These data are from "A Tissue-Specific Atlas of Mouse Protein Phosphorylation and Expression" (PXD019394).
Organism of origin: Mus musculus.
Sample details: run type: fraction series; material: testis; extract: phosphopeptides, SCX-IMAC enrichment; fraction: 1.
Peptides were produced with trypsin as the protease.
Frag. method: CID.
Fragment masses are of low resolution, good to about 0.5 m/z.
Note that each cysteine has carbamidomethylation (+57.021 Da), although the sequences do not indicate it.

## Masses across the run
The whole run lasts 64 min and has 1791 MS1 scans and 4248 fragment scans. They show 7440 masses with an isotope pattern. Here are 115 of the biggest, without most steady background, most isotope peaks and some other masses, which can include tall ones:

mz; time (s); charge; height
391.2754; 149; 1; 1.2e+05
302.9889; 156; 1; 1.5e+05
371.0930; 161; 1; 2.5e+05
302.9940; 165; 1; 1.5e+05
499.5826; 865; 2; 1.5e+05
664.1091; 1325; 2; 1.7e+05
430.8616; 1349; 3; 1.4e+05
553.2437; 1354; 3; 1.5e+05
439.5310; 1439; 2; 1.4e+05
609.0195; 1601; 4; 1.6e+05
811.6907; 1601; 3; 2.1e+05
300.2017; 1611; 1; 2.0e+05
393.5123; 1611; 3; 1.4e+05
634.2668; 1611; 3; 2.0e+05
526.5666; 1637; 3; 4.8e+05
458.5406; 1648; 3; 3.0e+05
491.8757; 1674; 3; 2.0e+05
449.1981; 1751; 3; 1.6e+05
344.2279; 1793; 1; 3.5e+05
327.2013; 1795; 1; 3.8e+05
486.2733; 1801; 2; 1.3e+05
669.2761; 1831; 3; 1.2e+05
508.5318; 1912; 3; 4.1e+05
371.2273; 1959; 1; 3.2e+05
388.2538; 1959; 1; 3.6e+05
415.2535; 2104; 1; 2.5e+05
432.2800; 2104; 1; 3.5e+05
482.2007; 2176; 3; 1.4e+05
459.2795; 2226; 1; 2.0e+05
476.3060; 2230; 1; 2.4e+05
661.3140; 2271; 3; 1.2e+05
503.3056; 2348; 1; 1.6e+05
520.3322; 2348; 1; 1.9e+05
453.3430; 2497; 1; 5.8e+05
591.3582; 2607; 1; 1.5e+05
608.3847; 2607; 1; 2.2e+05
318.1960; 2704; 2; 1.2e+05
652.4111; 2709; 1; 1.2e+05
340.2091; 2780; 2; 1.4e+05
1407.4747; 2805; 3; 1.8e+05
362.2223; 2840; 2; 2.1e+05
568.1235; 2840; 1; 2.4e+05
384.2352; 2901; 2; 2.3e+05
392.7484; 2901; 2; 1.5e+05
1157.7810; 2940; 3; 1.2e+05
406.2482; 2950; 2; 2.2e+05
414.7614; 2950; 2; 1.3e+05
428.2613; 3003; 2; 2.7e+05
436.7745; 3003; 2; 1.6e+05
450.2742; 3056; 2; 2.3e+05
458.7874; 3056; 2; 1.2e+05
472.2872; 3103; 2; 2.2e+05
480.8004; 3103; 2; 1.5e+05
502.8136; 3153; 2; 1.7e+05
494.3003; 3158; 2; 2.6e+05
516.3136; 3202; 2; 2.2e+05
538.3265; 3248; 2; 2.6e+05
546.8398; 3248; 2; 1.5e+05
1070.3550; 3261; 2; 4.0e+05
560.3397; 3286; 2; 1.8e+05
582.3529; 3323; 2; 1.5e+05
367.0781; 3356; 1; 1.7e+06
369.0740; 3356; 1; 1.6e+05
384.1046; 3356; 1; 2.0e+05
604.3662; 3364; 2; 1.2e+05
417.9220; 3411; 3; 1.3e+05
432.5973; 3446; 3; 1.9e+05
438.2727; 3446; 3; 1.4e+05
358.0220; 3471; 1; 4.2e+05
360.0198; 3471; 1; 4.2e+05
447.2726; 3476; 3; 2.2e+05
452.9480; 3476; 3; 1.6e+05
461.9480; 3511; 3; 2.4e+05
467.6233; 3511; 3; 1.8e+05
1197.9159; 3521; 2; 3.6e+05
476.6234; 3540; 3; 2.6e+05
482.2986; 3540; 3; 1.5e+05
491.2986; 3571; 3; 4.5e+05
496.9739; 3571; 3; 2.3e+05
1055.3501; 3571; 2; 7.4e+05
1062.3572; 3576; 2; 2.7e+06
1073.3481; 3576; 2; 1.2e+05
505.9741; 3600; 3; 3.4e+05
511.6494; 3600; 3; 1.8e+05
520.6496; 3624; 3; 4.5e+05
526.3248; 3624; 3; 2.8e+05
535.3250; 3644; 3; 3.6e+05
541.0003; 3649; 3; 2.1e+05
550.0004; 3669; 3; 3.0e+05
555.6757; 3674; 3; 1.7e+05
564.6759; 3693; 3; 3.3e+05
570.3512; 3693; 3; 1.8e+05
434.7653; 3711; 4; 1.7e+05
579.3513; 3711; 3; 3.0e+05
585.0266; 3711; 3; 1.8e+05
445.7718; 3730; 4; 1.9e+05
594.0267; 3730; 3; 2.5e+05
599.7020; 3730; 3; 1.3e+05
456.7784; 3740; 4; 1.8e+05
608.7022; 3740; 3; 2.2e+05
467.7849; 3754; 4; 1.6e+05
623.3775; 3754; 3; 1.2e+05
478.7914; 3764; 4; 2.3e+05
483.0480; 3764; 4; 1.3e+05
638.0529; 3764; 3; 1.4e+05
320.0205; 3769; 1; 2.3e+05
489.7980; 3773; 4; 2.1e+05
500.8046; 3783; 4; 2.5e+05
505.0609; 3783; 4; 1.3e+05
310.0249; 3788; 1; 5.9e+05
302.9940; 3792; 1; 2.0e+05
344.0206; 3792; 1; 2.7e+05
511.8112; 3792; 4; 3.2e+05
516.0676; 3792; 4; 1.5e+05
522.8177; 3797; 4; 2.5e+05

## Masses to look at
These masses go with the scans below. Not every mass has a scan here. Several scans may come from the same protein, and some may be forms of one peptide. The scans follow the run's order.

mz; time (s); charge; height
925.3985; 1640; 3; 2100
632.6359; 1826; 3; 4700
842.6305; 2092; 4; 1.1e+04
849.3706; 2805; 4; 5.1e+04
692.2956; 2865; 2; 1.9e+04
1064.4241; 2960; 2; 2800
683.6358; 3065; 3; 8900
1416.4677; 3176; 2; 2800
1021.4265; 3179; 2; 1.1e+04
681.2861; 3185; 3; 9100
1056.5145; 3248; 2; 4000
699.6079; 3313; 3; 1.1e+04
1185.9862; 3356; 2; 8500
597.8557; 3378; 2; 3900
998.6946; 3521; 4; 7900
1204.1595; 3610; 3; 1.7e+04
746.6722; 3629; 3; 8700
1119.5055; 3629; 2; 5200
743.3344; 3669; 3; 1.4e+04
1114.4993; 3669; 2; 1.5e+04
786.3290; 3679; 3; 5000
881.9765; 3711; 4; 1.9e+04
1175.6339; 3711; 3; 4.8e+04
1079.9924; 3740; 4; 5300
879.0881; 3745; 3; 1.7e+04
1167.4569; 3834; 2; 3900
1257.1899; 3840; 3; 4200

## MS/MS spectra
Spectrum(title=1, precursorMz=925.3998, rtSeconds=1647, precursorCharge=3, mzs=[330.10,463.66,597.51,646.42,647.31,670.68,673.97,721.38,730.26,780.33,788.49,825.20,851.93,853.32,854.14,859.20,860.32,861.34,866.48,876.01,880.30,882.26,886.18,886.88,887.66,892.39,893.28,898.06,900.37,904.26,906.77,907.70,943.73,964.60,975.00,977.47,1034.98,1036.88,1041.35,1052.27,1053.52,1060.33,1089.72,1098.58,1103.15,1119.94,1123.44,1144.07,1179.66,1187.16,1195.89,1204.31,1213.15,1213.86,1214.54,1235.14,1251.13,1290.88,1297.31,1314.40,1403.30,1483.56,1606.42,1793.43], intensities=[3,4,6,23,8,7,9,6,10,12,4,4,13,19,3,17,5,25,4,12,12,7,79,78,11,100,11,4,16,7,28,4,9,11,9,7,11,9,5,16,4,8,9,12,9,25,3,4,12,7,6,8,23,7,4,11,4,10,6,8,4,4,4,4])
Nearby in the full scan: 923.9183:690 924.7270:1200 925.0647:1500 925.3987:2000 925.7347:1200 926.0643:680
Ions assigned: y(7) 788.49, y(9) 1052.27, y(10) 1123.44, y(12) 2+ 646.42, y(13) 2+ 730.26, y(14) 2+ 780.33, y(16) 2+ 866.48, b(10) 1041.35, b(17) 2+ 861.34, b(24) 2+ 1235.14, y(17)-H3PO4 2+ 882.26, b(17)-H2O 2+ 851.93, b(25)-H2O 2+ or b(25)-NH3 2+ 1290.88, precursor-H3PO4 3+ 892.39
First choice: AKPAAQSEEETATS[+79.9663]PAAS[+79.9663]PTPQSAER at M+2, 0.40; or AKPAAQSEEETATS[+79.9663]PAASPT[+79.9663]PQSAER at M+2, 0.25; or AKPAAQSEEETATS[+79.9663]PAASPTPQS[+79.9663]AER at M+2, 0.20
From: Eukaryotic translation initiation factor 3 subunit B (Eif3b, Q8JZQ9)

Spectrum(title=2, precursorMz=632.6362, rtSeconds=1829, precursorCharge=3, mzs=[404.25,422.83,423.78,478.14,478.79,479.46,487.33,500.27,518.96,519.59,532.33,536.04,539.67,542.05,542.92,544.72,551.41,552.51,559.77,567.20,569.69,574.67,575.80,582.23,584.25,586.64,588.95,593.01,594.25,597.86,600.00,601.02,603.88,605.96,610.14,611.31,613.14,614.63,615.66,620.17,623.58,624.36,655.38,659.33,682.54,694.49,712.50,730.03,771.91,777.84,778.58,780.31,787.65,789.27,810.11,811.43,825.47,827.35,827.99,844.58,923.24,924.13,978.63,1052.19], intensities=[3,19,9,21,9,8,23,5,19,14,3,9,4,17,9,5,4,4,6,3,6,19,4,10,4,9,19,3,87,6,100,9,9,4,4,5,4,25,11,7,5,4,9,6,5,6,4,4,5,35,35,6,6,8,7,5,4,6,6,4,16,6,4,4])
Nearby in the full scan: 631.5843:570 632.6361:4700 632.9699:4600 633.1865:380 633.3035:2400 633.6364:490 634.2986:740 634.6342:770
Ions assigned: y(6) 659.33, y(8) 844.58, y(8) 2+ 422.83, y(9) 2+ 487.33, y(10) 2+ 544.72, y(11) 2+ 594.25, b(9) 923.24, b(7)-H3PO4 611.31, b(9)-H3PO4 825.47, y(15) 2+ or b(16)-H3PO4 2+ 777.84, precursor-H3PO4 3+ 600.00, b(9) isotope 924.13
First choice: S[+79.9663]SSPAKAVDEGKVNMAPK, 0.40; or SSS[+79.9663]PAKAVDEGKVNMAPK, 0.35; or SS[+79.9663]SPAKAVDEGKVNMAPK, 0.15
From: Transport and Golgi organization protein 1 homolog (Mia3, Q8BI84)

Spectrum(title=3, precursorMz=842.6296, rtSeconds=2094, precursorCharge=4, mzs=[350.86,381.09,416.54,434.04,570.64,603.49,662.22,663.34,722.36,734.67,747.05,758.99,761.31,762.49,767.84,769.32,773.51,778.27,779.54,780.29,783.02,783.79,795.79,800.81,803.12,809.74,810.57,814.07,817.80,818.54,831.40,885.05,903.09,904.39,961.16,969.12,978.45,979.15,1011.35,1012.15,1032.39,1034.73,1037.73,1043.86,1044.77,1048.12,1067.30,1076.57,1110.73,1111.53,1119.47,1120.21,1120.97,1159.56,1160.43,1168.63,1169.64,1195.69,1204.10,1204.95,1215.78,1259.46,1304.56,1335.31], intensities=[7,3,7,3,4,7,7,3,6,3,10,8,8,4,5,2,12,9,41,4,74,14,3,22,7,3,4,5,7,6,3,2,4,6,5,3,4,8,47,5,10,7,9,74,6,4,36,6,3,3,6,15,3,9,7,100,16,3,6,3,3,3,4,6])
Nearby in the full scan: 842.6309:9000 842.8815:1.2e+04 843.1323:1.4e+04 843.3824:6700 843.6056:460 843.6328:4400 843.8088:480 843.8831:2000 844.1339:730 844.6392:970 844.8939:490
Ions assigned: y(6) 780.29, y(16) 2+ 904.39, y(17) 2+ 969.12, y(19) 2+ 1048.12, y(20) 2+ 1076.57, y(21) 2+ 1120.21, y(21) 3+ 747.05, y(22) 2+ 1168.63, y(22) 3+ 779.54, y(23) 2+ 1204.10, y(29) 3+ 1011.35, y(30) 3+ 1043.86, y(31) 3+ 1067.30, b(5) 434.04, b(7) 662.22, b(8) 761.31, b(11) 1032.39, y(14)-H3PO4 2+ 778.27, y(22)-H3PO4 2+ 1119.47, y(22)-H2O 2+ 1159.56, y(22)-H2O 3+ 773.51, y(30)-H2O 3+ or y(30)-NH3 3+ 1037.73, b(7) isotope 663.34, b(8) isotope 762.49
First choice: PAAPPPMVAEAPSGGTEPGSEGERAEDS[+79.9663]GQRPR, 0.90; or PAAPPPMVAEAPSGGTEPGS[+79.9663]EGERAEDSGQRPR, 0.10
From: Y-box-binding protein 2 (Ybx2, Q9Z2C8)

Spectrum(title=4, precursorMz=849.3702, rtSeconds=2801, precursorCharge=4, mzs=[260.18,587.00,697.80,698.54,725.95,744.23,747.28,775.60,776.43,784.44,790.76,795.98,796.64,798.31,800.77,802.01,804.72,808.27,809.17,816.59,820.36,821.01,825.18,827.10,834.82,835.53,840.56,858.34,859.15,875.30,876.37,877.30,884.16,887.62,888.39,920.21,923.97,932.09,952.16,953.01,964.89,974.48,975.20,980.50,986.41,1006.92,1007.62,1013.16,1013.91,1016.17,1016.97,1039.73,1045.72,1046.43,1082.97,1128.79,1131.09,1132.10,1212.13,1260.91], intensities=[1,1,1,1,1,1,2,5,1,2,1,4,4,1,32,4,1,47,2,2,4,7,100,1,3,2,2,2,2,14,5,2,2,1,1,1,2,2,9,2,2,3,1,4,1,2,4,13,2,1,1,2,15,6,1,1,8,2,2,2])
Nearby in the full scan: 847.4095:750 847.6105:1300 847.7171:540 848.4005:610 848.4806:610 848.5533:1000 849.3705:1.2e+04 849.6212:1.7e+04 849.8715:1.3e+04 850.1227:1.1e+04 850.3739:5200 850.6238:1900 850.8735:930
Ions assigned: y(8) 875.30, y(22) 2+ 1013.16, b(19) 2+ 800.77, b(10)-NH3 980.50, b(25)-H3PO4 2+ 964.89, b(35)-H3PO4 3+ 974.48, y(8) isotope 876.37
First choice: MAAS[+79.9663]ASQGGRSGGGGGSSGAGGGPSCGTSSSRSGLLDK at M+1, 0.15; or MAASAS[+79.9663]QGGRSGGGGGSSGAGGGPSCGTSSSRSGLLDK at M+1, 0.15; or MAASASQGGRS[+79.9663]GGGGGSSGAGGGPSCGTSSSRSGLLDK at M+1, 0.10; or MAASASQGGRSGGGGGS[+79.9663]SGAGGGPSCGTSSSRSGLLDK at M+1, 0.10
From: Signal peptidase complex subunit 2 (Spcs2, Q9CYN2), if the peptide is right

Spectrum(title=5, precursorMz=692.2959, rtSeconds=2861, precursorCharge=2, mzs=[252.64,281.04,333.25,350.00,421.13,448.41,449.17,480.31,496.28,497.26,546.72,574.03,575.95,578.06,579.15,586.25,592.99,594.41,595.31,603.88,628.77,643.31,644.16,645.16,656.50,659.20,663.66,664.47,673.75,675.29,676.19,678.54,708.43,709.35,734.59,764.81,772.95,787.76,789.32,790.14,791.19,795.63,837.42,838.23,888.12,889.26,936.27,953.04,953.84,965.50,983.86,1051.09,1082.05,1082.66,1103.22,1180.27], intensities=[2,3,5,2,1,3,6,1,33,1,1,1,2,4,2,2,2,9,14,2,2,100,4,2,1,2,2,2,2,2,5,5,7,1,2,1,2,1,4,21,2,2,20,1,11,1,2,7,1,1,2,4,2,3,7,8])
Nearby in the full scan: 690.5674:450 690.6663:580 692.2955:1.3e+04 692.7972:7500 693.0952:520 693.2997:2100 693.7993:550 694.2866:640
Ions assigned: y(3) 333.25, y(4) 496.28, y(5) 595.31, y(6) 708.43, y(7) 837.42, b(2) 281.04, b(5) 676.19, b(6) 789.32, b(4)-H3PO4 449.17, b(5)-NH3 659.20, b(9)-H3PO4 1082.66, precursor-H3PO4 2+ 643.31, y(4) isotope 497.26, y(6) isotope 709.35, y(7) isotope 838.23
First choice: S[+79.9663]LS[+79.9663]VEIVYEGK, 0.99
From: E3 ubiquitin-protein ligase Topors (Topors, Q80Z37)

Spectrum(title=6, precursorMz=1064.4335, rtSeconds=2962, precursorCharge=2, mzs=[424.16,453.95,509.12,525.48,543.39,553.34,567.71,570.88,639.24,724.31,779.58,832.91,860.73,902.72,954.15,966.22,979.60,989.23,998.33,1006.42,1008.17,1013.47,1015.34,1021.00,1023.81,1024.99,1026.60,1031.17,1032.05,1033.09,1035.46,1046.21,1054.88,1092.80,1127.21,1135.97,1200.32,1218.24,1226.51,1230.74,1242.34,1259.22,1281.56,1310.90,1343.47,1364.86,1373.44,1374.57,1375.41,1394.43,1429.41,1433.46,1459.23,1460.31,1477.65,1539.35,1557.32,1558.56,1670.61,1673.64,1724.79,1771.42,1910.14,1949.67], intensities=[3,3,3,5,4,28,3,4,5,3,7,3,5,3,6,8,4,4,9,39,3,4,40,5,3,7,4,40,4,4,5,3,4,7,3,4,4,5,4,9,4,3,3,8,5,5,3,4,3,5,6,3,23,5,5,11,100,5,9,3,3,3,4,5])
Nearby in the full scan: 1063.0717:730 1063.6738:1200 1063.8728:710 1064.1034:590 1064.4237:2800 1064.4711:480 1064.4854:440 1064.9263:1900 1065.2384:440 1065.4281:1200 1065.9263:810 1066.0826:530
Ions assigned: y(10) 1226.51, y(11) 1373.44, y(13) 1557.32, y(14) 1670.61, y(13)-H2O 1539.35, y(15)-H3PO4 1673.64, y(17)-H2O 2+ 998.33, b(5)-H2O 553.34, a(5) 543.39, precursor-H3PO4 2+ 1015.34
First choice: NLETLPSFSS[+79.9663]DEEDS[+79.9663]VAK, 0.40; or NLETLPSFS[+79.9663]SDEEDS[+79.9663]VAK, 0.25; or NLETLPSFS[+79.9663]S[+79.9663]DEEDSVAK, 0.20
From: Proline-rich protein 12 (Prr12, E9PYL2)

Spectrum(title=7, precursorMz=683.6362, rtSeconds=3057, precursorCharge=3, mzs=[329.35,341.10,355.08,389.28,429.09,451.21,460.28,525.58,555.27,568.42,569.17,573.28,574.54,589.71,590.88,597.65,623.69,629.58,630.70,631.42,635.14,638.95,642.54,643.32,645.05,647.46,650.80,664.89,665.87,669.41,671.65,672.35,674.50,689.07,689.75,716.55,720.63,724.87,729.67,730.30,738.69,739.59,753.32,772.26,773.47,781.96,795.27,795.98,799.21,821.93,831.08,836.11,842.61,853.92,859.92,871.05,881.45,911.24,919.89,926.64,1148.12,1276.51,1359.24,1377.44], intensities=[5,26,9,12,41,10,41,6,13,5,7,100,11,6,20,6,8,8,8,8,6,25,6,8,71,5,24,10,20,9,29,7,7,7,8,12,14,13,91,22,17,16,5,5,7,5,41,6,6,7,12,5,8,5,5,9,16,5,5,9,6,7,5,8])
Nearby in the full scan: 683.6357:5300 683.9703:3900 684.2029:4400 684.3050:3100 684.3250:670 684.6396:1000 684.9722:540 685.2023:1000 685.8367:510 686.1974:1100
Ions assigned: y(3) 389.28, y(4) 460.28, y(5) 573.28, y(6) 672.35, y(7) 773.47, y(8) 2+ 451.21, y(12) 2+ 643.32, b(11) 2+ 574.54, b(12) 1276.51, b(12) 2+ 638.95, b(13) 1377.44, b(14) 2+ 738.69, b(15) 2+ 795.27, b(16) 2+ 831.08, b(17) 2+ 881.45, y(5)-H2O 555.27, y(11)-H2O 2+ 590.88, b(8)-H3PO4 753.32, b(12)-H3PO4 2+ 589.71, b(14)-H2O 2+ 729.67, b(16)-H3PO4 2+ 781.96, b(16)-H2O 2+ 821.93, a(6) 569.17
First choice: ASVGS[+79.9663]DS[+79.9663]SPAEQTVLATLR, 0.20; or AS[+79.9663]VGSDS[+79.9663]SPAEQTVLATLR, 0.20; or AS[+79.9663]VGS[+79.9663]DSSPAEQTVLATLR, 0.15; or ASVGS[+79.9663]DSS[+79.9663]PAEQTVLATLR, 0.15
From: Testicular spindle-associated protein SHCBP1L (Shcbp1l, Q3TTP0), if the peptide is right

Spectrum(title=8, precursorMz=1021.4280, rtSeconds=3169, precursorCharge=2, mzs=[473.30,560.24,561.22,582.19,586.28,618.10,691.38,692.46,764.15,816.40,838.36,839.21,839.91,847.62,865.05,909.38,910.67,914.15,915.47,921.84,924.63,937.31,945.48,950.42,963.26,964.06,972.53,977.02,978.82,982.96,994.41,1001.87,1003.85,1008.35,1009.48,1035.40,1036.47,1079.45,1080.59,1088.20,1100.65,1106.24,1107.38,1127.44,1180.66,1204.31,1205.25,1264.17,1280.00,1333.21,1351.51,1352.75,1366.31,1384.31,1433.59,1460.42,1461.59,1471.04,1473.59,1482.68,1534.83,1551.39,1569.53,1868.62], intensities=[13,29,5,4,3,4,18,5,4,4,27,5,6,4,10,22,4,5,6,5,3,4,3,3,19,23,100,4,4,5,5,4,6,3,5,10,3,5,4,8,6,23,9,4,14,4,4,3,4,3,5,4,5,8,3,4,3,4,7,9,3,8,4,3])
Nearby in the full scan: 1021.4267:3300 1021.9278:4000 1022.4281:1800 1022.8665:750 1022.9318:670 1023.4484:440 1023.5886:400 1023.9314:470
Ions assigned: y(4) 473.30, y(5) 560.24, y(6) 691.38, y(7) 838.36, y(8) 909.38, y(10) 1079.45, y(11) 1180.66, b(5) 582.19, b(8) 963.26, b(11) 1204.31, b(12) 1351.51, b(13) 1482.68, b(14) 1569.53, y(14)-H3PO4 1433.59, y(16)-H3PO4 2+ 865.05, b(7)-H3PO4 764.15, b(8)-H2O 945.48, b(10)-H3PO4 1035.40, b(11)-H3PO4 1106.24, precursor-H3PO4 2+ 972.53, y(5) isotope 561.22, y(6) isotope 692.46, y(7) isotope 839.21, b(10)-H3PO4 isotope 1036.47, y(10) isotope 1080.59, b(11)-H3PO4 isotope 1107.38, b(11) isotope 1205.25
First choice: SQS[+79.9663]QAS[+79.9663]LTGLAFMSPSNR, 0.75; or S[+79.9663]QSQAS[+79.9663]LTGLAFMSPSNR, 0.20
From: Cingulin (Cgn, P59242)

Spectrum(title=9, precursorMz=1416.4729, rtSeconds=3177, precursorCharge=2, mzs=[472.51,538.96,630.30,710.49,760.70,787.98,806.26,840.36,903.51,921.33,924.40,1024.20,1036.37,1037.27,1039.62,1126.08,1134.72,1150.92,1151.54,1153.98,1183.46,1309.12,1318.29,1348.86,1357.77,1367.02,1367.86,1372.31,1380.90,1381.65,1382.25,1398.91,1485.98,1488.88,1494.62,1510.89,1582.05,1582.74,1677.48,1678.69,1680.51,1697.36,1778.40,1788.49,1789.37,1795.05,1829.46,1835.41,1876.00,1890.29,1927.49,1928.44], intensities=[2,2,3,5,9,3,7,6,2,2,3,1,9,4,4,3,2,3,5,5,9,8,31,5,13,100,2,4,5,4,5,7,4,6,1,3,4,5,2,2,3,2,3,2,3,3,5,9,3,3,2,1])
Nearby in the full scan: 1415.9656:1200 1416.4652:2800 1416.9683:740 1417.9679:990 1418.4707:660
Ions assigned: y(6) 806.26, y(7) 921.33, y(8) 1036.37, y(9) 1151.54, y(13) 1677.48, b(5) 630.30, b(13) 1680.51, y(14)-H2O 1788.49, y(14)-NH3 1789.37, y(19)-H3PO4 2+ 1183.46, b(7)-H2O 840.36, b(13)-H3PO4 1582.74, b(14)-H3PO4 1697.36, b(16)-H3PO4 1927.49, precursor-H3PO4 2+ 1367.02, y(8) isotope 1037.27, b(16)-H3PO4 isotope 1928.44
First choice: YFGFDDLS[+79.9663]ES[+79.9663]EDDDDDDCQVER at M+1, 0.85; or Y[+79.9663]FGFDDLSES[+79.9663]EDDDDDDCQVER at M+1, 0.05
From: Wings apart-like protein homolog (Wapl, Q65Z40)

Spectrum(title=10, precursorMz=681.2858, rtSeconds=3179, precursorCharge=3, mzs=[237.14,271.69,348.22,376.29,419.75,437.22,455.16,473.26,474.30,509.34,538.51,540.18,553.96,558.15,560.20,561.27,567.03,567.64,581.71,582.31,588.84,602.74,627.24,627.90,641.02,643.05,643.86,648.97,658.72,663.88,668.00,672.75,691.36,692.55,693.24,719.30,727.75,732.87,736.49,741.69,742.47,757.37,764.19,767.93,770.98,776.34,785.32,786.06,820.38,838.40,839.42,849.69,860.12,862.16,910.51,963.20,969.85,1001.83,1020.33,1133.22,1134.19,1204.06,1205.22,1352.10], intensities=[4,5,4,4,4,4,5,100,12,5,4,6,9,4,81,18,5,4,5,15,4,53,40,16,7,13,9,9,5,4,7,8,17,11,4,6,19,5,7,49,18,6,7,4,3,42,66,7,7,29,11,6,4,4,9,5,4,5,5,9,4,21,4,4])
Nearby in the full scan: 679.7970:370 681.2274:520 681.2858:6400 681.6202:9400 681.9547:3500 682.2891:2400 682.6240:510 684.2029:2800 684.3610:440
Ions assigned: y(3) 376.29, y(4) 473.26, y(4) 2+ 237.14, y(5) 560.20, y(6) 691.36, y(7) 838.40, y(7) 2+ 419.75, b(7) 862.16, b(8) 963.20, b(9) 1020.33, b(10) 1133.22, b(11) 2+ 602.74, b(13) 2+ 741.69, b(14) 2+ 785.32, y(7)-H2O 820.38, b(7)-H3PO4 764.19, b(11)-H3PO4 2+ 553.96, b(12)-H3PO4 2+ 627.24, b(13)-H2O 2+ 732.87, b(14)-H3PO4 2+ 736.49, b(14)-H2O 2+ 776.34, precursor-H3PO4 3+ 648.97, y(4) isotope 474.30, y(5) isotope 561.27, y(7) isotope 839.42, b(10) isotope 1134.19
First choice: S[+79.9663]QSQAS[+79.9663]LTGLAFMSPSNR, 0.50; or SQS[+79.9663]QAS[+79.9663]LTGLAFMSPSNR, 0.20; or S[+79.9663]QS[+79.9663]QASLTGLAFMSPSNR, 0.15; or S[+79.9663]QSQASLT[+79.9663]GLAFMSPSNR, 0.10
From: Cingulin (Cgn, P59242)

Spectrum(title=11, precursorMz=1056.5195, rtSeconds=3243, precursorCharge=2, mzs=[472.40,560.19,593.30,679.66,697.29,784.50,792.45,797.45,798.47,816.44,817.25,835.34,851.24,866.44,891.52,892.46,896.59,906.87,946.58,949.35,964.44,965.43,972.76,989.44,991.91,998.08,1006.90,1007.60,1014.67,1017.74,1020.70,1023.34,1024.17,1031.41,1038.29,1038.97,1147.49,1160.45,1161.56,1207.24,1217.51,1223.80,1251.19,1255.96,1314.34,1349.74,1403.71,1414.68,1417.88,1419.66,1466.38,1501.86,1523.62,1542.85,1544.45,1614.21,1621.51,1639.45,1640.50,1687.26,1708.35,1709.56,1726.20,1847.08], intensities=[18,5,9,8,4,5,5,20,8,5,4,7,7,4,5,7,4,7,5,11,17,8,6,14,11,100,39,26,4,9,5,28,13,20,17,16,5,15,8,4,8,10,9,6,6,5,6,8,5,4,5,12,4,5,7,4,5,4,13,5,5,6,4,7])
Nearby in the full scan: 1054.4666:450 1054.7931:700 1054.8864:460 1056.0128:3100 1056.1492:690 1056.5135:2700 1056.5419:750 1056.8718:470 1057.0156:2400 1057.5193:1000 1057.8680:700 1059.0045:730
Ions assigned: y(4) 472.40, y(7) 797.45, y(8) 964.44, y(10) 1160.45, y(12) 1414.68, y(13) 1501.86, b(7) 697.29, b(8) 784.50, b(11) 1147.49, y(8)-H3PO4 866.44, y(8)-H2O 946.58, y(13)-H3PO4 1403.71, b(6)-NH3 593.30, b(7)-H2O 679.66, b(10)-NH3 1031.41, precursor-H3PO4 2+ 1006.90, y(7) isotope 798.47, y(10) isotope 1161.56
First choice: LVGLNLSSS[+79.9663]PVS[+79.9663]PVESPLR at M+1, 0.90
From: Spindle and centriole-associated protein 1 (Spice1, Q8C804)

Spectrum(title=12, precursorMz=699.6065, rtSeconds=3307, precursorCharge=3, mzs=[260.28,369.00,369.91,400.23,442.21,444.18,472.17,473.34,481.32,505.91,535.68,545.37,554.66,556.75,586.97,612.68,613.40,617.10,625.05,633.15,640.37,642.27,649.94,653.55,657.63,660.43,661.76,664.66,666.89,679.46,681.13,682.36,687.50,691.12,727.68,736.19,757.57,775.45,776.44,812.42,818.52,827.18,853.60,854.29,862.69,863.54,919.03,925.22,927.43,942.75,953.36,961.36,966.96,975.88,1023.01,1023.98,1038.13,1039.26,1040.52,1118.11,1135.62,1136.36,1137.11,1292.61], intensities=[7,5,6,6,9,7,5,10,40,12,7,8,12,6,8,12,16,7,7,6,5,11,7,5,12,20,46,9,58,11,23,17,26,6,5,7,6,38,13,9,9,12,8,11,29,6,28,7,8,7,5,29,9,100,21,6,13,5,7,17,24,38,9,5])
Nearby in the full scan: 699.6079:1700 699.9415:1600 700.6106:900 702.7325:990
Ions assigned: y(2) 260.28, y(5) 545.37, y(6) 660.43, y(7) 775.45, y(8) 2+ 481.32, b(10) 1136.36, b(11) 2+ 661.76, b(14) 2+ 827.18, b(15) 2+ 862.69, b(17) 2+ 975.88, y(12)-H3PO4 2+ 687.50, b(9)-H3PO4 925.22, b(11)-H3PO4 2+ 612.68, b(14)-H2O 2+ 818.52, b(17)-H2O 2+ 966.96, precursor-H3PO4 3+ 666.89, y(7) isotope 776.44
First choice: GTGQS[+79.9663]DDS[+79.9663]DIWDDTALIK, 0.50; or GT[+79.9663]GQSDDS[+79.9663]DIWDDTALIK, 0.25; or GT[+79.9663]GQS[+79.9663]DDSDIWDDTALIK, 0.10
From: Survival motor neuron protein (Smn1, P97801)

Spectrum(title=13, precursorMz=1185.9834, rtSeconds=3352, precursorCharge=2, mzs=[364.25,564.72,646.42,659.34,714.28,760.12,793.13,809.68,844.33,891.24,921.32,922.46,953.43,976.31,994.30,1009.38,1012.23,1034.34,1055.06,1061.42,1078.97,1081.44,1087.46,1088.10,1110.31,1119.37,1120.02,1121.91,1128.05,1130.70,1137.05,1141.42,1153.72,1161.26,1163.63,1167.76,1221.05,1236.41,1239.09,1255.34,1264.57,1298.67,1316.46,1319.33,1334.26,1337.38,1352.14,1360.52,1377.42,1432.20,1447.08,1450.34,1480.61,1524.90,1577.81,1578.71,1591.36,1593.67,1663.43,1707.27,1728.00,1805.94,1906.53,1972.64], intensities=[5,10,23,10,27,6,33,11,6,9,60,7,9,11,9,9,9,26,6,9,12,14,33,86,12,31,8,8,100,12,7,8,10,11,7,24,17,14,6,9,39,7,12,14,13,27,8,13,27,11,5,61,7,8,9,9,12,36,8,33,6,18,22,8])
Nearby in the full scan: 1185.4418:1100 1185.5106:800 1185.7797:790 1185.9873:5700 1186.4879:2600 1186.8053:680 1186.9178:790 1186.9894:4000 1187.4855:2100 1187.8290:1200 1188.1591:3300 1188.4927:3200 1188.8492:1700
Ions assigned: y(6) 646.42, y(7) 793.13, y(8) 921.32, y(9) 1034.34, y(10) 1163.63, y(11) 1264.57, y(12) 1377.42, y(14) 1593.67, y(16) 1805.94, y(17) 1972.64, b(9) 994.30, b(12) 1337.38, b(13) 1450.34, b(20) 2+ 1119.37, y(12)-NH3 1360.52, b(7)-H2O 760.12, b(10)-H3PO4 1009.38, b(11)-H3PO4 1110.31, b(12)-H3PO4 1239.09, b(12)-H2O 1319.33, b(13)-H2O 1432.20, b(14)-H3PO4 1480.61, y(8) isotope 922.46
First choice: SGS[+79.9663]SS[+79.9663]PDSEITELKFPSISQD, 0.35; or SGSS[+79.9663]S[+79.9663]PDSEITELKFPSISQD, 0.35; or S[+79.9663]GSSS[+79.9663]PDSEITELKFPSISQD, 0.10; or SGS[+79.9663]S[+79.9663]SPDSEITELKFPSISQD, 0.10
From: CTP synthase 1 (Ctps1, P70698)

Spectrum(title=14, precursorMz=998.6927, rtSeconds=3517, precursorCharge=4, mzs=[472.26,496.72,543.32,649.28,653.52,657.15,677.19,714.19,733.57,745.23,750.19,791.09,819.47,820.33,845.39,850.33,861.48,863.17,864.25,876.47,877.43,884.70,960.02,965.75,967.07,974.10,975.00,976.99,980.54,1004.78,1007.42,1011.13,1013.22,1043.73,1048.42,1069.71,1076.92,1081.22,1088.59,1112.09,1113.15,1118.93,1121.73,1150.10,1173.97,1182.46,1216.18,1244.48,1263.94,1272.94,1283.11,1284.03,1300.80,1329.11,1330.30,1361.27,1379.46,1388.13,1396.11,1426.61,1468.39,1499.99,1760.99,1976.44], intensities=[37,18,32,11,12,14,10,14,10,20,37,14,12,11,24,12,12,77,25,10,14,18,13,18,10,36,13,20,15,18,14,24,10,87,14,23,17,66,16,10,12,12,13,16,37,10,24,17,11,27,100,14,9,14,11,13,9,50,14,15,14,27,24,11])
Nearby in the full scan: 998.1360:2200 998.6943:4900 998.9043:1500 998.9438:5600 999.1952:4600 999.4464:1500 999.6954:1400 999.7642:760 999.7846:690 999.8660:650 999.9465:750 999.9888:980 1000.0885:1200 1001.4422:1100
Ions assigned: y(4) 472.26, y(5) 543.32, y(7) 745.23, y(9) 2+ 496.72, y(17) 2+ 976.99, y(19) 2+ 1069.71, y(23) 2+ 1283.11, y(25) 2+ 1388.13, b(6) 750.19, b(7) 863.17, b(9) 1088.59, b(12) 1426.61, b(19) 2+ 1048.42, b(26) 2+ 1499.99, b(7)-H2O 845.39, b(18)-H2O 2+ 1011.13, precursor-H3PO4 4+ 974.10, b(7) isotope 864.25
First choice: VLTCYLLPQQPLPSLEDAGQQS[+79.9663]S[+79.9663]PSESCSDAPLSR at M+1, 0.50; or VLTCYLLPQQPLPSLEDAGQQSS[+79.9663]PS[+79.9663]ESCSDAPLSR at M+1, 0.15; or VLTCYLLPQQPLPS[+79.9663]LEDAGQQSS[+79.9663]PSESCSDAPLSR at M+1, 0.05
From: Isoform 4 of Protein scribble homolog (Scrib, Q80U72-4) (or a close relative), if the peptide is right

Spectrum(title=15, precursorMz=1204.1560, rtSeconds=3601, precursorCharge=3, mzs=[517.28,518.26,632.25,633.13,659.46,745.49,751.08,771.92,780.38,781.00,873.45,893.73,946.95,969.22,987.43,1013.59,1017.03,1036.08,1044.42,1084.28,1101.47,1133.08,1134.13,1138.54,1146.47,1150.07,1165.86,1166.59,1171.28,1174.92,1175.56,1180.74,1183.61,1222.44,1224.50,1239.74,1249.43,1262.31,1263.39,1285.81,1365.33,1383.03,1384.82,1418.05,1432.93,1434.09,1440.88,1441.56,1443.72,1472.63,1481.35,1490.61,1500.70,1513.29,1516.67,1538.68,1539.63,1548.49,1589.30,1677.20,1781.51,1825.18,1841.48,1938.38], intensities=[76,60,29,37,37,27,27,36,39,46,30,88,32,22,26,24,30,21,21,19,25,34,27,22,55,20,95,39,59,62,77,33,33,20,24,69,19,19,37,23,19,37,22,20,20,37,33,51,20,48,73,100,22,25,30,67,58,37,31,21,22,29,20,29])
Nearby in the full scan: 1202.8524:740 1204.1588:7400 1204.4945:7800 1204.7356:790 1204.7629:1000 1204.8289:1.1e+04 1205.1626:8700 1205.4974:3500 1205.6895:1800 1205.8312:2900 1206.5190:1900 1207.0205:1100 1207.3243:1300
Ions assigned: y(5) 517.28, y(6) 632.25, y(7) 745.49, y(8) 873.45, y(9) 987.43, y(14) 2+ 780.38, y(16) 2+ 893.73, y(20) 2+ 1146.47, y(21) 2+ 1174.92, y(22) 2+ 1239.74, y(25) 2+ 1383.03, y(26) 2+ 1440.88, b(11) 1262.31, b(19) 2+ 1084.28, y(29)-H3PO4 2+ 1589.30, b(6)-H3PO4 633.13, b(9)-H2O 1044.42, b(25)-H3PO4 2+ 1384.82, b(26)-H2O 2+ 1481.35, b(27)-H2O 2+ 1538.68, precursor-H3PO4 3+ 1171.28
First choice: APS[+79.9663]S[+79.9663]DLDTDAEGDDFELLDQSELNQLDPASSR, 0.65; or APS[+79.9663]SDLDT[+79.9663]DAEGDDFELLDQSELNQLDPASSR, 0.15; or APSS[+79.9663]DLDT[+79.9663]DAEGDDFELLDQSELNQLDPASSR, 0.15
From: Reticulophagy regulator 3 (Retreg3, Q9CQV4)

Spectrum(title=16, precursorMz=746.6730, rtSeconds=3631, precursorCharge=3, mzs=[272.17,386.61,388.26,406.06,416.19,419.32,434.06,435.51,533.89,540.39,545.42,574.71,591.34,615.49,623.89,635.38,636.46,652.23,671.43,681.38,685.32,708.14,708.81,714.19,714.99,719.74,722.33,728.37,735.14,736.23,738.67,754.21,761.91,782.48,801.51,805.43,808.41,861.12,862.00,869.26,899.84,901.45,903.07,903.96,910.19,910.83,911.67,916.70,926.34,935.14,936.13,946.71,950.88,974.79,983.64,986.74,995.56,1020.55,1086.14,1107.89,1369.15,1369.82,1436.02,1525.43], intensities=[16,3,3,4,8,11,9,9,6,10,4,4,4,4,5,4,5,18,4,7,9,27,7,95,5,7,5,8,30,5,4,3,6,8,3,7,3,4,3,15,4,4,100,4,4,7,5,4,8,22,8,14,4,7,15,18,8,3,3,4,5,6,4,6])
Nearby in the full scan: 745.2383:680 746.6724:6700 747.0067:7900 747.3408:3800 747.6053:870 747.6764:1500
Ions assigned: y(2) 272.17, y(3) 419.32, y(7) 869.26, y(7) 2+ 435.51, y(9) 2+ 540.39, y(10) 2+ 623.89, y(11) 2+ 652.23, y(12) 2+ 708.81, y(16) 2+ 903.07, y(19) 2+ 995.56, b(5) 434.06, b(8) 735.14, b(14) 2+ 685.32, y(10)-H3PO4 2+ 574.71, y(15)-H3PO4 2+ 805.43, y(19)-H3PO4 2+ 946.71, b(5)-H2O 416.19, b(14)-H3PO4 2+ 636.46, b(15)-H2O 2+ 719.74, b(16)-H3PO4 1525.43, b(18)-H2O 2+ 901.45, b(19)-H3PO4 2+ or b(10) 935.14, b(20)-H3PO4 2+ or b(19) 2+ 983.64, y(19)-H2O 2+ or y(19)-NH3 2+ 986.74, precursor-H3PO4 3+ 714.19, b(8) isotope 736.23
First choice: TFGGAPGFSLGS[+79.9663]PLSS[+79.9663]PVFPR, 0.95
From: Desmin (Des, P31001)

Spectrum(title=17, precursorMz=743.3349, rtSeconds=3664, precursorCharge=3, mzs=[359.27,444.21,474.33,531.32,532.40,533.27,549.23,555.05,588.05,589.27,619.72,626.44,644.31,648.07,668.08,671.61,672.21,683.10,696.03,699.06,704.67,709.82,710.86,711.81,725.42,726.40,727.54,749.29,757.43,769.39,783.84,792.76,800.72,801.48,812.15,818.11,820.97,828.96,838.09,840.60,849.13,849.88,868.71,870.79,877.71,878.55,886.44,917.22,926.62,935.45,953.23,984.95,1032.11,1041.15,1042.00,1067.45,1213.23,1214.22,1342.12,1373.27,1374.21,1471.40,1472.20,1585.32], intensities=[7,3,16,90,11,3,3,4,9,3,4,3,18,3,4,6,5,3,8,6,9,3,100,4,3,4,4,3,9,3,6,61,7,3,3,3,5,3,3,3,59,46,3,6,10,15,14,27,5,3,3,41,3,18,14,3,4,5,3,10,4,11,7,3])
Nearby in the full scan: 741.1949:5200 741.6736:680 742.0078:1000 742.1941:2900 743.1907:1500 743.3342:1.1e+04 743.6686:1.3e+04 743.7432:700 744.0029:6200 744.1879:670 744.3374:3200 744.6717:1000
Ions assigned: y(3) 359.27, y(4) 474.33, y(5) 531.32, y(6) 644.31, y(7) 757.43, y(8) 886.44, y(14) 2+ 820.97, b(5) 588.05, b(7) 818.11, b(8) 917.22, b(10) 1213.23, b(11) 2+ 671.61, b(12) 1471.40, b(13) 2+ 792.76, b(14) 2+ 849.13, b(15) 2+ 877.71, b(17) 2+ 984.95, b(18) 2+ 1041.15, b(12)-H3PO4 1373.27, b(13)-H2O 2+ 783.84, b(15)-H3PO4 2+ 828.96, precursor-H3PO4 3+ 710.86, y(5) isotope 532.40, b(12)-H3PO4 isotope 1374.21, b(12) isotope 1472.20
First choice: PEDFVDDVS[+79.9663]EEELLGDVLK, 0.99
From: Eukaryotic translation initiation factor 3 subunit B (Eif3b, Q8JZQ9)

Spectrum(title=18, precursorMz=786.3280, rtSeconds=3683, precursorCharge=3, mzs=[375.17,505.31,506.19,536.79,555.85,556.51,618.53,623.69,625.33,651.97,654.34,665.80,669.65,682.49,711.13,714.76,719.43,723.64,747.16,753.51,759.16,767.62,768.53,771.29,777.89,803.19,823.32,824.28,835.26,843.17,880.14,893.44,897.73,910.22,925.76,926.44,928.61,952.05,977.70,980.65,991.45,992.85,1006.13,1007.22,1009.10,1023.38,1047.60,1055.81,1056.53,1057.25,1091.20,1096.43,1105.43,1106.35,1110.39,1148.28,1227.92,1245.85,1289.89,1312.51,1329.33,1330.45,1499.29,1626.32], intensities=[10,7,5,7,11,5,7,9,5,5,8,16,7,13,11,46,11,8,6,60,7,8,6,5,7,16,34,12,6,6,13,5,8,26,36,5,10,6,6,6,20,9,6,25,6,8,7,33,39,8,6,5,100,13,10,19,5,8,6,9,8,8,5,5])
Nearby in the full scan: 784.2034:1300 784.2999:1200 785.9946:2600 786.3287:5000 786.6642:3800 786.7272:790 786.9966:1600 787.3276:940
Ions assigned: y(3) 375.17, y(7) 910.22, y(8) 2+ 505.31, y(9) 1110.39, y(9) 2+ 555.85, y(12) 2+ 682.49, y(14) 2+ 823.32, y(15) 2+ 880.14, b(6) 711.13, b(11) 2+ 623.69, b(13) 2+ 723.64, b(16) 2+ 925.76, b(18) 2+ 1055.81, b(19) 2+ 1105.43, b(9)-H3PO4 952.05, b(11)-H3PO4 1148.28, b(12)-H2O 1329.33, b(12)-H3PO4 2+ 625.33, b(13)-H2O 2+ 714.76, b(15)-H3PO4 2+ 803.19, b(15)-H2O 2+ 843.17, b(18)-H3PO4 2+ 1007.22, b(19)-H2O 2+ 1096.43, y(16)-H2O 2+ or y(16)-NH3 2+ 928.61, b(17) 2+ or y(8)-H2O 991.45, precursor-H3PO4 3+ 753.51, b(12)-H2O isotope 1330.45
First choice: S[+79.9663]LDSDLS[+79.9663]DGPVTVQEFMEVK at M+1, 0.65; or SLDS[+79.9663]DLS[+79.9663]DGPVTVQEFMEVK at M+1, 0.30
From: GIT ArfGAP 2 (Git2, E9PVA6)

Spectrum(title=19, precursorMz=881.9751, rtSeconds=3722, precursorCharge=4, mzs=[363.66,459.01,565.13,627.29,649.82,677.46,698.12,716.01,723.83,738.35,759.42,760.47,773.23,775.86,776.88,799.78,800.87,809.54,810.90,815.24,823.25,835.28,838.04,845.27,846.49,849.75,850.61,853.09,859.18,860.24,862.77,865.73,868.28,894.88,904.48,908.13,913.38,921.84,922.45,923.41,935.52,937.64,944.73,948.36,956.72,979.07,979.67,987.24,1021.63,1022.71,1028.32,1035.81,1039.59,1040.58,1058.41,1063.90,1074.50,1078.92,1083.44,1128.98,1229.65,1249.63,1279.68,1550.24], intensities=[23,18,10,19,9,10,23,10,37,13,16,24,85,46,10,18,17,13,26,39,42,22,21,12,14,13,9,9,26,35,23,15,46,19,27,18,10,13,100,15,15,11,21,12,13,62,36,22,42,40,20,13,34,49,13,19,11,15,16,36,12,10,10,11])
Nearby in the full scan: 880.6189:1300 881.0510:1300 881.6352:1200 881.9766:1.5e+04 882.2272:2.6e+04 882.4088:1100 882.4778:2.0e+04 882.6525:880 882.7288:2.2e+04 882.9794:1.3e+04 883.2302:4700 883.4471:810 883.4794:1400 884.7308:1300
Ions assigned: y(7) 2+ 363.66, y(9) 922.45, y(10) 1021.63, y(19) 2+ 894.88, y(21) 2+ 979.07, y(23) 2+ 1078.92, b(4) 459.01, b(8) 815.24, b(10) 987.24, b(11) 1058.41, y(9)-H2O 904.48, y(9) isotope 923.41
First choice: [+42.0106]-SEAEASVVATAAPAATVPATAAGVVAVVVPVPAGEPQK, 0.90
From: Y-box-binding protein 2 (Ybx2, Q9Z2C8)

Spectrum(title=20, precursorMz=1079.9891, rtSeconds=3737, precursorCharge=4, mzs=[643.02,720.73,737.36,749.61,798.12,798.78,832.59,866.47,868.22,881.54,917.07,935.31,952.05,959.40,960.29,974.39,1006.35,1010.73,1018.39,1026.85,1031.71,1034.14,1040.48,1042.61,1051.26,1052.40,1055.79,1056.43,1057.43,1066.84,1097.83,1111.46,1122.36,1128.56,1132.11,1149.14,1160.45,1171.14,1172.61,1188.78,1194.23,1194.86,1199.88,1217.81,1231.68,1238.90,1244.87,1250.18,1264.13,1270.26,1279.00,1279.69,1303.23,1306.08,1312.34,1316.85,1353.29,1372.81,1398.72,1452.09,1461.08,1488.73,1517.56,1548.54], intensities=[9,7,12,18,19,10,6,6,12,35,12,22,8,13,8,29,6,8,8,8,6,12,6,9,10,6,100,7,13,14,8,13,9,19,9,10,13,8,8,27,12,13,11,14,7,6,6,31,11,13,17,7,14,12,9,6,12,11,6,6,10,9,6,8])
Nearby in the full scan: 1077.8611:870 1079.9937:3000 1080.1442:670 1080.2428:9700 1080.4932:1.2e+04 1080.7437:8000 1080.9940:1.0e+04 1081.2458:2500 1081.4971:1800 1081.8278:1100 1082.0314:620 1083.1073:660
Ions assigned: y(10) 2+ 643.02, y(13) 2+ 798.12, y(14) 2+ 881.54, y(15) 2+ 917.07, y(20) 2+ 1160.45, y(25) 2+ 1461.08, y(25) 3+ 974.39, y(27) 3+ 1040.48, y(33) 3+ 1250.18, b(8) 737.36, b(10) 935.31, b(22) 2+ 1149.14, b(23) 2+ 1199.88, y(14)-H3PO4 2+ 832.59, b(26)-H2O 2+ 1353.29, b(24)-H3PO4 2+ or y(31) 3+ 1194.23, precursor-H3PO4 4+ 1055.79
First choice: LAEAPSPAPTPS[+79.9663]PTPLEDFGLQTSAS[+79.9663]PGRLS[+79.9663]PDFVEELR, 0.45; or LAEAPSPAPTPSPT[+79.9663]PLEDFGLQTSAS[+79.9663]PGRLS[+79.9663]PDFVEELR, 0.10; or LAEAPS[+79.9663]PAPTPSPTPLEDFGLQTSAS[+79.9663]PGRLS[+79.9663]PDFVEELR, 0.10; or LAEAPSPAPT[+79.9663]PSPTPLEDFGLQTSAS[+79.9663]PGRLS[+79.9663]PDFVEELR, 0.10
From: Isoform 4 of Protein scribble homolog (Scrib, Q80U72-4) (or a close relative), if the peptide is right

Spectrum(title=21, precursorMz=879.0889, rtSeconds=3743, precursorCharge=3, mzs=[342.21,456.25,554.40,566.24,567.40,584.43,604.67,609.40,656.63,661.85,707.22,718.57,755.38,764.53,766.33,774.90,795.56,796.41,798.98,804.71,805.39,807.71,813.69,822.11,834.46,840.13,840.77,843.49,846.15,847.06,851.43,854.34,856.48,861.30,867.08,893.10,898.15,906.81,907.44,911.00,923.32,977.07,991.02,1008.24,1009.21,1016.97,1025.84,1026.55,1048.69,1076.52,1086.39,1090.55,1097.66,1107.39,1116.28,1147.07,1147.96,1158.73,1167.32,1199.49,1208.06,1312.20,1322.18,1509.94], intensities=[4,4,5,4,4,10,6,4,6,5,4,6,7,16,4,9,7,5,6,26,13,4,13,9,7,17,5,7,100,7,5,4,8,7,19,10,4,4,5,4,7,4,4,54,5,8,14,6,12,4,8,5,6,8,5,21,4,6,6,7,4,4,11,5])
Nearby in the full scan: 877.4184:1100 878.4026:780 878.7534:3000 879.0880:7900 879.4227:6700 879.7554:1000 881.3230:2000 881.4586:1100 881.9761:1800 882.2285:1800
Ions assigned: y(5) 707.22, y(6) 822.11, y(7) 893.10, y(8) 1008.24, y(9) 1107.39, y(10) 2+ 604.67, y(11) 1322.18, y(11) 2+ 661.85, y(13) 2+ 774.90, y(14) 2+ 856.48, y(17) 2+ 1025.84, b(5) 456.25, b(6) 584.43, b(9) 923.32, b(10) 1086.39, b(11) 1199.49, b(14) 2+ 764.53, b(15) 2+ 813.69, b(17) 2+ 906.81, b(21) 2+ 1147.07, y(19)-H3PO4 2+ 1076.52, b(6)-H2O 566.24, b(15)-H2O 2+ 804.71, b(20)-H3PO4 2+ 1048.69, precursor-H3PO4 3+ 846.15
First choice: LGLTAQPELYLLNTVDADS[+79.9663]VVS[+79.9663]R at M+1, 0.99
From: Natural resistance-associated macrophage protein 2 (Slc11a2, P49282)

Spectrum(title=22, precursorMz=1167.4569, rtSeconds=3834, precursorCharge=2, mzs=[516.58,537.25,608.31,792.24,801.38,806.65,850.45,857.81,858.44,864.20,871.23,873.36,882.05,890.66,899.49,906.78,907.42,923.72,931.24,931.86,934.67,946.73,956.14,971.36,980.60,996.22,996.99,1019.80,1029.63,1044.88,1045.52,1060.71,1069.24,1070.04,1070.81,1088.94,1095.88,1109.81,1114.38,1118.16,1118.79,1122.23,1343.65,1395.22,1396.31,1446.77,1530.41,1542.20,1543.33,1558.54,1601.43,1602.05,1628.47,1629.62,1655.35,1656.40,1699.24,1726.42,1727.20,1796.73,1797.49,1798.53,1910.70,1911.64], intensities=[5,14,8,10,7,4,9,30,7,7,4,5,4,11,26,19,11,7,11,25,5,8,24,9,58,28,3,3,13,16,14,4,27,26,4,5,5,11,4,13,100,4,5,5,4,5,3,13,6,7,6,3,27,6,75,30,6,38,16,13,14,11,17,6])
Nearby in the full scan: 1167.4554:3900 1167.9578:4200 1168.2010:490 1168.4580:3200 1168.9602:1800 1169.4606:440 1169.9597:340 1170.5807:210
Ions assigned: y(4) 537.25, y(5) 608.31, y(7) 792.24, b(11) 1395.22, b(12) 1542.20, b(13) 1655.35, b(14) 1726.42, b(15) 2+ 899.49, b(16) 1910.70, b(14)-H3PO4 1628.47, b(15)-H3PO4 2+ 850.45, b(16)-H3PO4 2+ 906.78, b(17)-H3PO4 2+ 980.60, b(18)-H3PO4 2+ 1044.88, precursor-H3PO4 2+ 1118.79, b(11) isotope 1396.31, b(12) isotope 1543.33, b(14)-H3PO4 isotope 1629.62, b(13) isotope 1656.40, b(16) isotope 1911.64
First choice: GEM[+15.9949]QQRGS[+79.9663]S[+79.9663]EEFLAALFEE, 0.90
From: Zinc finger CW-type PWWP domain protein 1 (Zcwpw1, Q6IR42)

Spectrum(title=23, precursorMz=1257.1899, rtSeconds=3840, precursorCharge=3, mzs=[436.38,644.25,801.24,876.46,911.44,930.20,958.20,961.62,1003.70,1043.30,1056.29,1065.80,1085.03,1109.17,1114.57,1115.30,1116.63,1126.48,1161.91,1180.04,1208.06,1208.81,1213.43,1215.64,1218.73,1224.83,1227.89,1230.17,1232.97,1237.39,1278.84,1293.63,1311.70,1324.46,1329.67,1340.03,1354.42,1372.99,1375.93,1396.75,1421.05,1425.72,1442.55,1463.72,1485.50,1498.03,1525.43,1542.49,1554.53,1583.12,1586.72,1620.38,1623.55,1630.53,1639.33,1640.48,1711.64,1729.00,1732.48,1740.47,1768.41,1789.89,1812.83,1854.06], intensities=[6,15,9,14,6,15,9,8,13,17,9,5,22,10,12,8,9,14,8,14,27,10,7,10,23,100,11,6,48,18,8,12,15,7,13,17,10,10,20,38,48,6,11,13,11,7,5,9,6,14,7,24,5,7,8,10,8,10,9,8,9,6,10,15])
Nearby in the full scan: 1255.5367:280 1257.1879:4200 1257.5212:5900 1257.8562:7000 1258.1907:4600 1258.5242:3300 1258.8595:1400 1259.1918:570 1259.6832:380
Against scan 17, the neutral mass is about 1541.57 Da heavier. The peaks in common include that scan's y(6). Moved by the same mass, divided by the ion's charge: that scan's b(11) 2+ to 1442.55 (b(25) 2+ here), b(14) 2+ to 1620.38 (b(28) 2+ here).
Ions assigned: y(6) 644.25, y(11) 1311.70, y(14) 1640.48, y(19) 2+ 1114.57, y(21) 2+ 1215.64, y(23) 2+ 1372.99, y(24) 2+ 1421.05, y(25) 2+ 1485.50, y(30) 2+ 1729.00, b(14) 1542.49, b(16) 1768.41, b(22) 2+ 1230.17, b(25) 2+ 1442.55, b(28) 2+ 1620.38, y(10)-H2O 1126.48, y(11)-H3PO4 1213.43, y(11)-H2O 1293.63, y(14)-NH3 1623.55, b(9)-H2O 911.44, b(19)-H2O 2+ 1056.29, b(26)-H2O 2+ 1498.03, b(27)-H2O 2+ 1554.53, b(15) or b(29)-H2O 2+ 1639.33, precursor-H3PO4 3+ 1224.83
First choice: ALENGEADEPS[+79.9663]FSDPEDFVDDVS[+79.9663]EEELLGDVLK, 0.70; or ALENGEADEPSFS[+79.9663]DPEDFVDDVS[+79.9663]EEELLGDVLK, 0.20
From: Eukaryotic translation initiation factor 3 subunit B (Eif3b, Q8JZQ9)

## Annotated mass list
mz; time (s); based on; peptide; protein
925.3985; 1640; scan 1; AKPAAQSEEETATS[+79.9663]PAAS[+79.9663]PTPQSAER at M+2 (site uncertain); Eif3b
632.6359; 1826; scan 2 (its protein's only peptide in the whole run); S[+79.9663]SSPAKAVDEGKVNMAPK (site uncertain); Mia3 (rests on one peptide)
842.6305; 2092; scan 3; PAAPPPMVAEAPSGGTEPGSEGERAEDS[+79.9663]GQRPR (site uncertain); Ybx2
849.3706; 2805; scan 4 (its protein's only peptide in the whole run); MAAS[+79.9663]ASQGGRSGGGGGSSGAGGGPSCGTSSSRSGLLDK at M+1 (only a guess); Spcs2, if the peptide is right (rests on one peptide)
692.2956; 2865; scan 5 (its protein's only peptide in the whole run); S[+79.9663]LS[+79.9663]VEIVYEGK; Topors (rests on one peptide)
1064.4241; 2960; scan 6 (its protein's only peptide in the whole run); NLETLPSFSS[+79.9663]DEEDS[+79.9663]VAK (site uncertain); Prr12 (rests on one peptide)
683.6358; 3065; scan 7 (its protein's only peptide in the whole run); ASVGS[+79.9663]DS[+79.9663]SPAEQTVLATLR (only a guess); Shcbp1l, if the peptide is right (rests on one peptide)
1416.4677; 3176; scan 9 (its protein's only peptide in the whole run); YFGFDDLS[+79.9663]ES[+79.9663]EDDDDDDCQVER at M+1 (site uncertain); Wapl (rests on one peptide)
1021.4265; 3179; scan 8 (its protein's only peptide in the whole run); SQS[+79.9663]QAS[+79.9663]LTGLAFMSPSNR (site uncertain); Cgn (rests on one peptide)
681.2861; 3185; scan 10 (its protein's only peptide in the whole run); S[+79.9663]QSQAS[+79.9663]LTGLAFMSPSNR (site uncertain); Cgn (rests on one peptide)
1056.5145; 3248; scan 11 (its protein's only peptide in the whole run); LVGLNLSSS[+79.9663]PVS[+79.9663]PVESPLR at M+1; Spice1 (rests on one peptide)
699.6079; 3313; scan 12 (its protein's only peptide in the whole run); GTGQS[+79.9663]DDS[+79.9663]DIWDDTALIK (site uncertain); Smn1 (rests on one peptide)
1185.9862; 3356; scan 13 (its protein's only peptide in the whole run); SGS[+79.9663]SS[+79.9663]PDSEITELKFPSISQD (site uncertain); Ctps1 (rests on one peptide)
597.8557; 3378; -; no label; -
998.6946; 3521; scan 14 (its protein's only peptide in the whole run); VLTCYLLPQQPLPSLEDAGQQS[+79.9663]S[+79.9663]PSESCSDAPLSR at M+1 (uncertain); Scrib (or a close relative), if the peptide is right (rests on one peptide)
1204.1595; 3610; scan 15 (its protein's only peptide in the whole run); APS[+79.9663]S[+79.9663]DLDTDAEGDDFELLDQSELNQLDPASSR (site uncertain); Retreg3 (rests on one peptide)
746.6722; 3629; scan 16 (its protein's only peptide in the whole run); TFGGAPGFSLGS[+79.9663]PLSS[+79.9663]PVFPR; Des (rests on one peptide)
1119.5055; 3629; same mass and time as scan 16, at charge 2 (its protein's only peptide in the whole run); TFGGAPGFSLGS[+79.9663]PLSS[+79.9663]PVFPR; Des (rests on one peptide)
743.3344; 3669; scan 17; PEDFVDDVS[+79.9663]EEELLGDVLK; Eif3b
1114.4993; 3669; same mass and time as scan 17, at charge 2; PEDFVDDVS[+79.9663]EEELLGDVLK; Eif3b
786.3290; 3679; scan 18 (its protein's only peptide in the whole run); S[+79.9663]LDSDLS[+79.9663]DGPVTVQEFMEVK at M+1 (site uncertain); Git2 (rests on one peptide)
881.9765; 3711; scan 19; [+42.0106]-SEAEASVVATAAPAATVPATAAGVVAVVVPVPAGEPQK; Ybx2
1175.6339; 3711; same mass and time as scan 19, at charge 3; [+42.0106]-SEAEASVVATAAPAATVPATAAGVVAVVVPVPAGEPQK; Ybx2
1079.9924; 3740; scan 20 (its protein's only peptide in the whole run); LAEAPSPAPTPS[+79.9663]PTPLEDFGLQTSAS[+79.9663]PGRLS[+79.9663]PDFVEELR (only a guess); Scrib (or a close relative), if the peptide is right (rests on one peptide)
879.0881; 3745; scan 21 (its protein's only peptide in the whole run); LGLTAQPELYLLNTVDADS[+79.9663]VVS[+79.9663]R at M+1; Slc11a2 (rests on one peptide)
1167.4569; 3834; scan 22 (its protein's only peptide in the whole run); GEM[+15.9949]QQRGS[+79.9663]S[+79.9663]EEFLAALFEE; Zcwpw1 (rests on one peptide)
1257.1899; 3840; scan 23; ALENGEADEPS[+79.9663]FSDPEDFVDDVS[+79.9663]EEELLGDVLK (site uncertain); Eif3b

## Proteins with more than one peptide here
- Scans 1, 17 and 23: 3 peptides of Eukaryotic translation initiation factor 3 subunit B (Eif3b, Q8JZQ9). These scans cover residues 62-87 and 131-163 of its 803 residues.
- Scans 3 and 19: 2 peptides of Y-box-binding protein 2 (Ybx2, Q9Z2C8). These scans cover residues 2-39 and 191-223 of its 360 residues.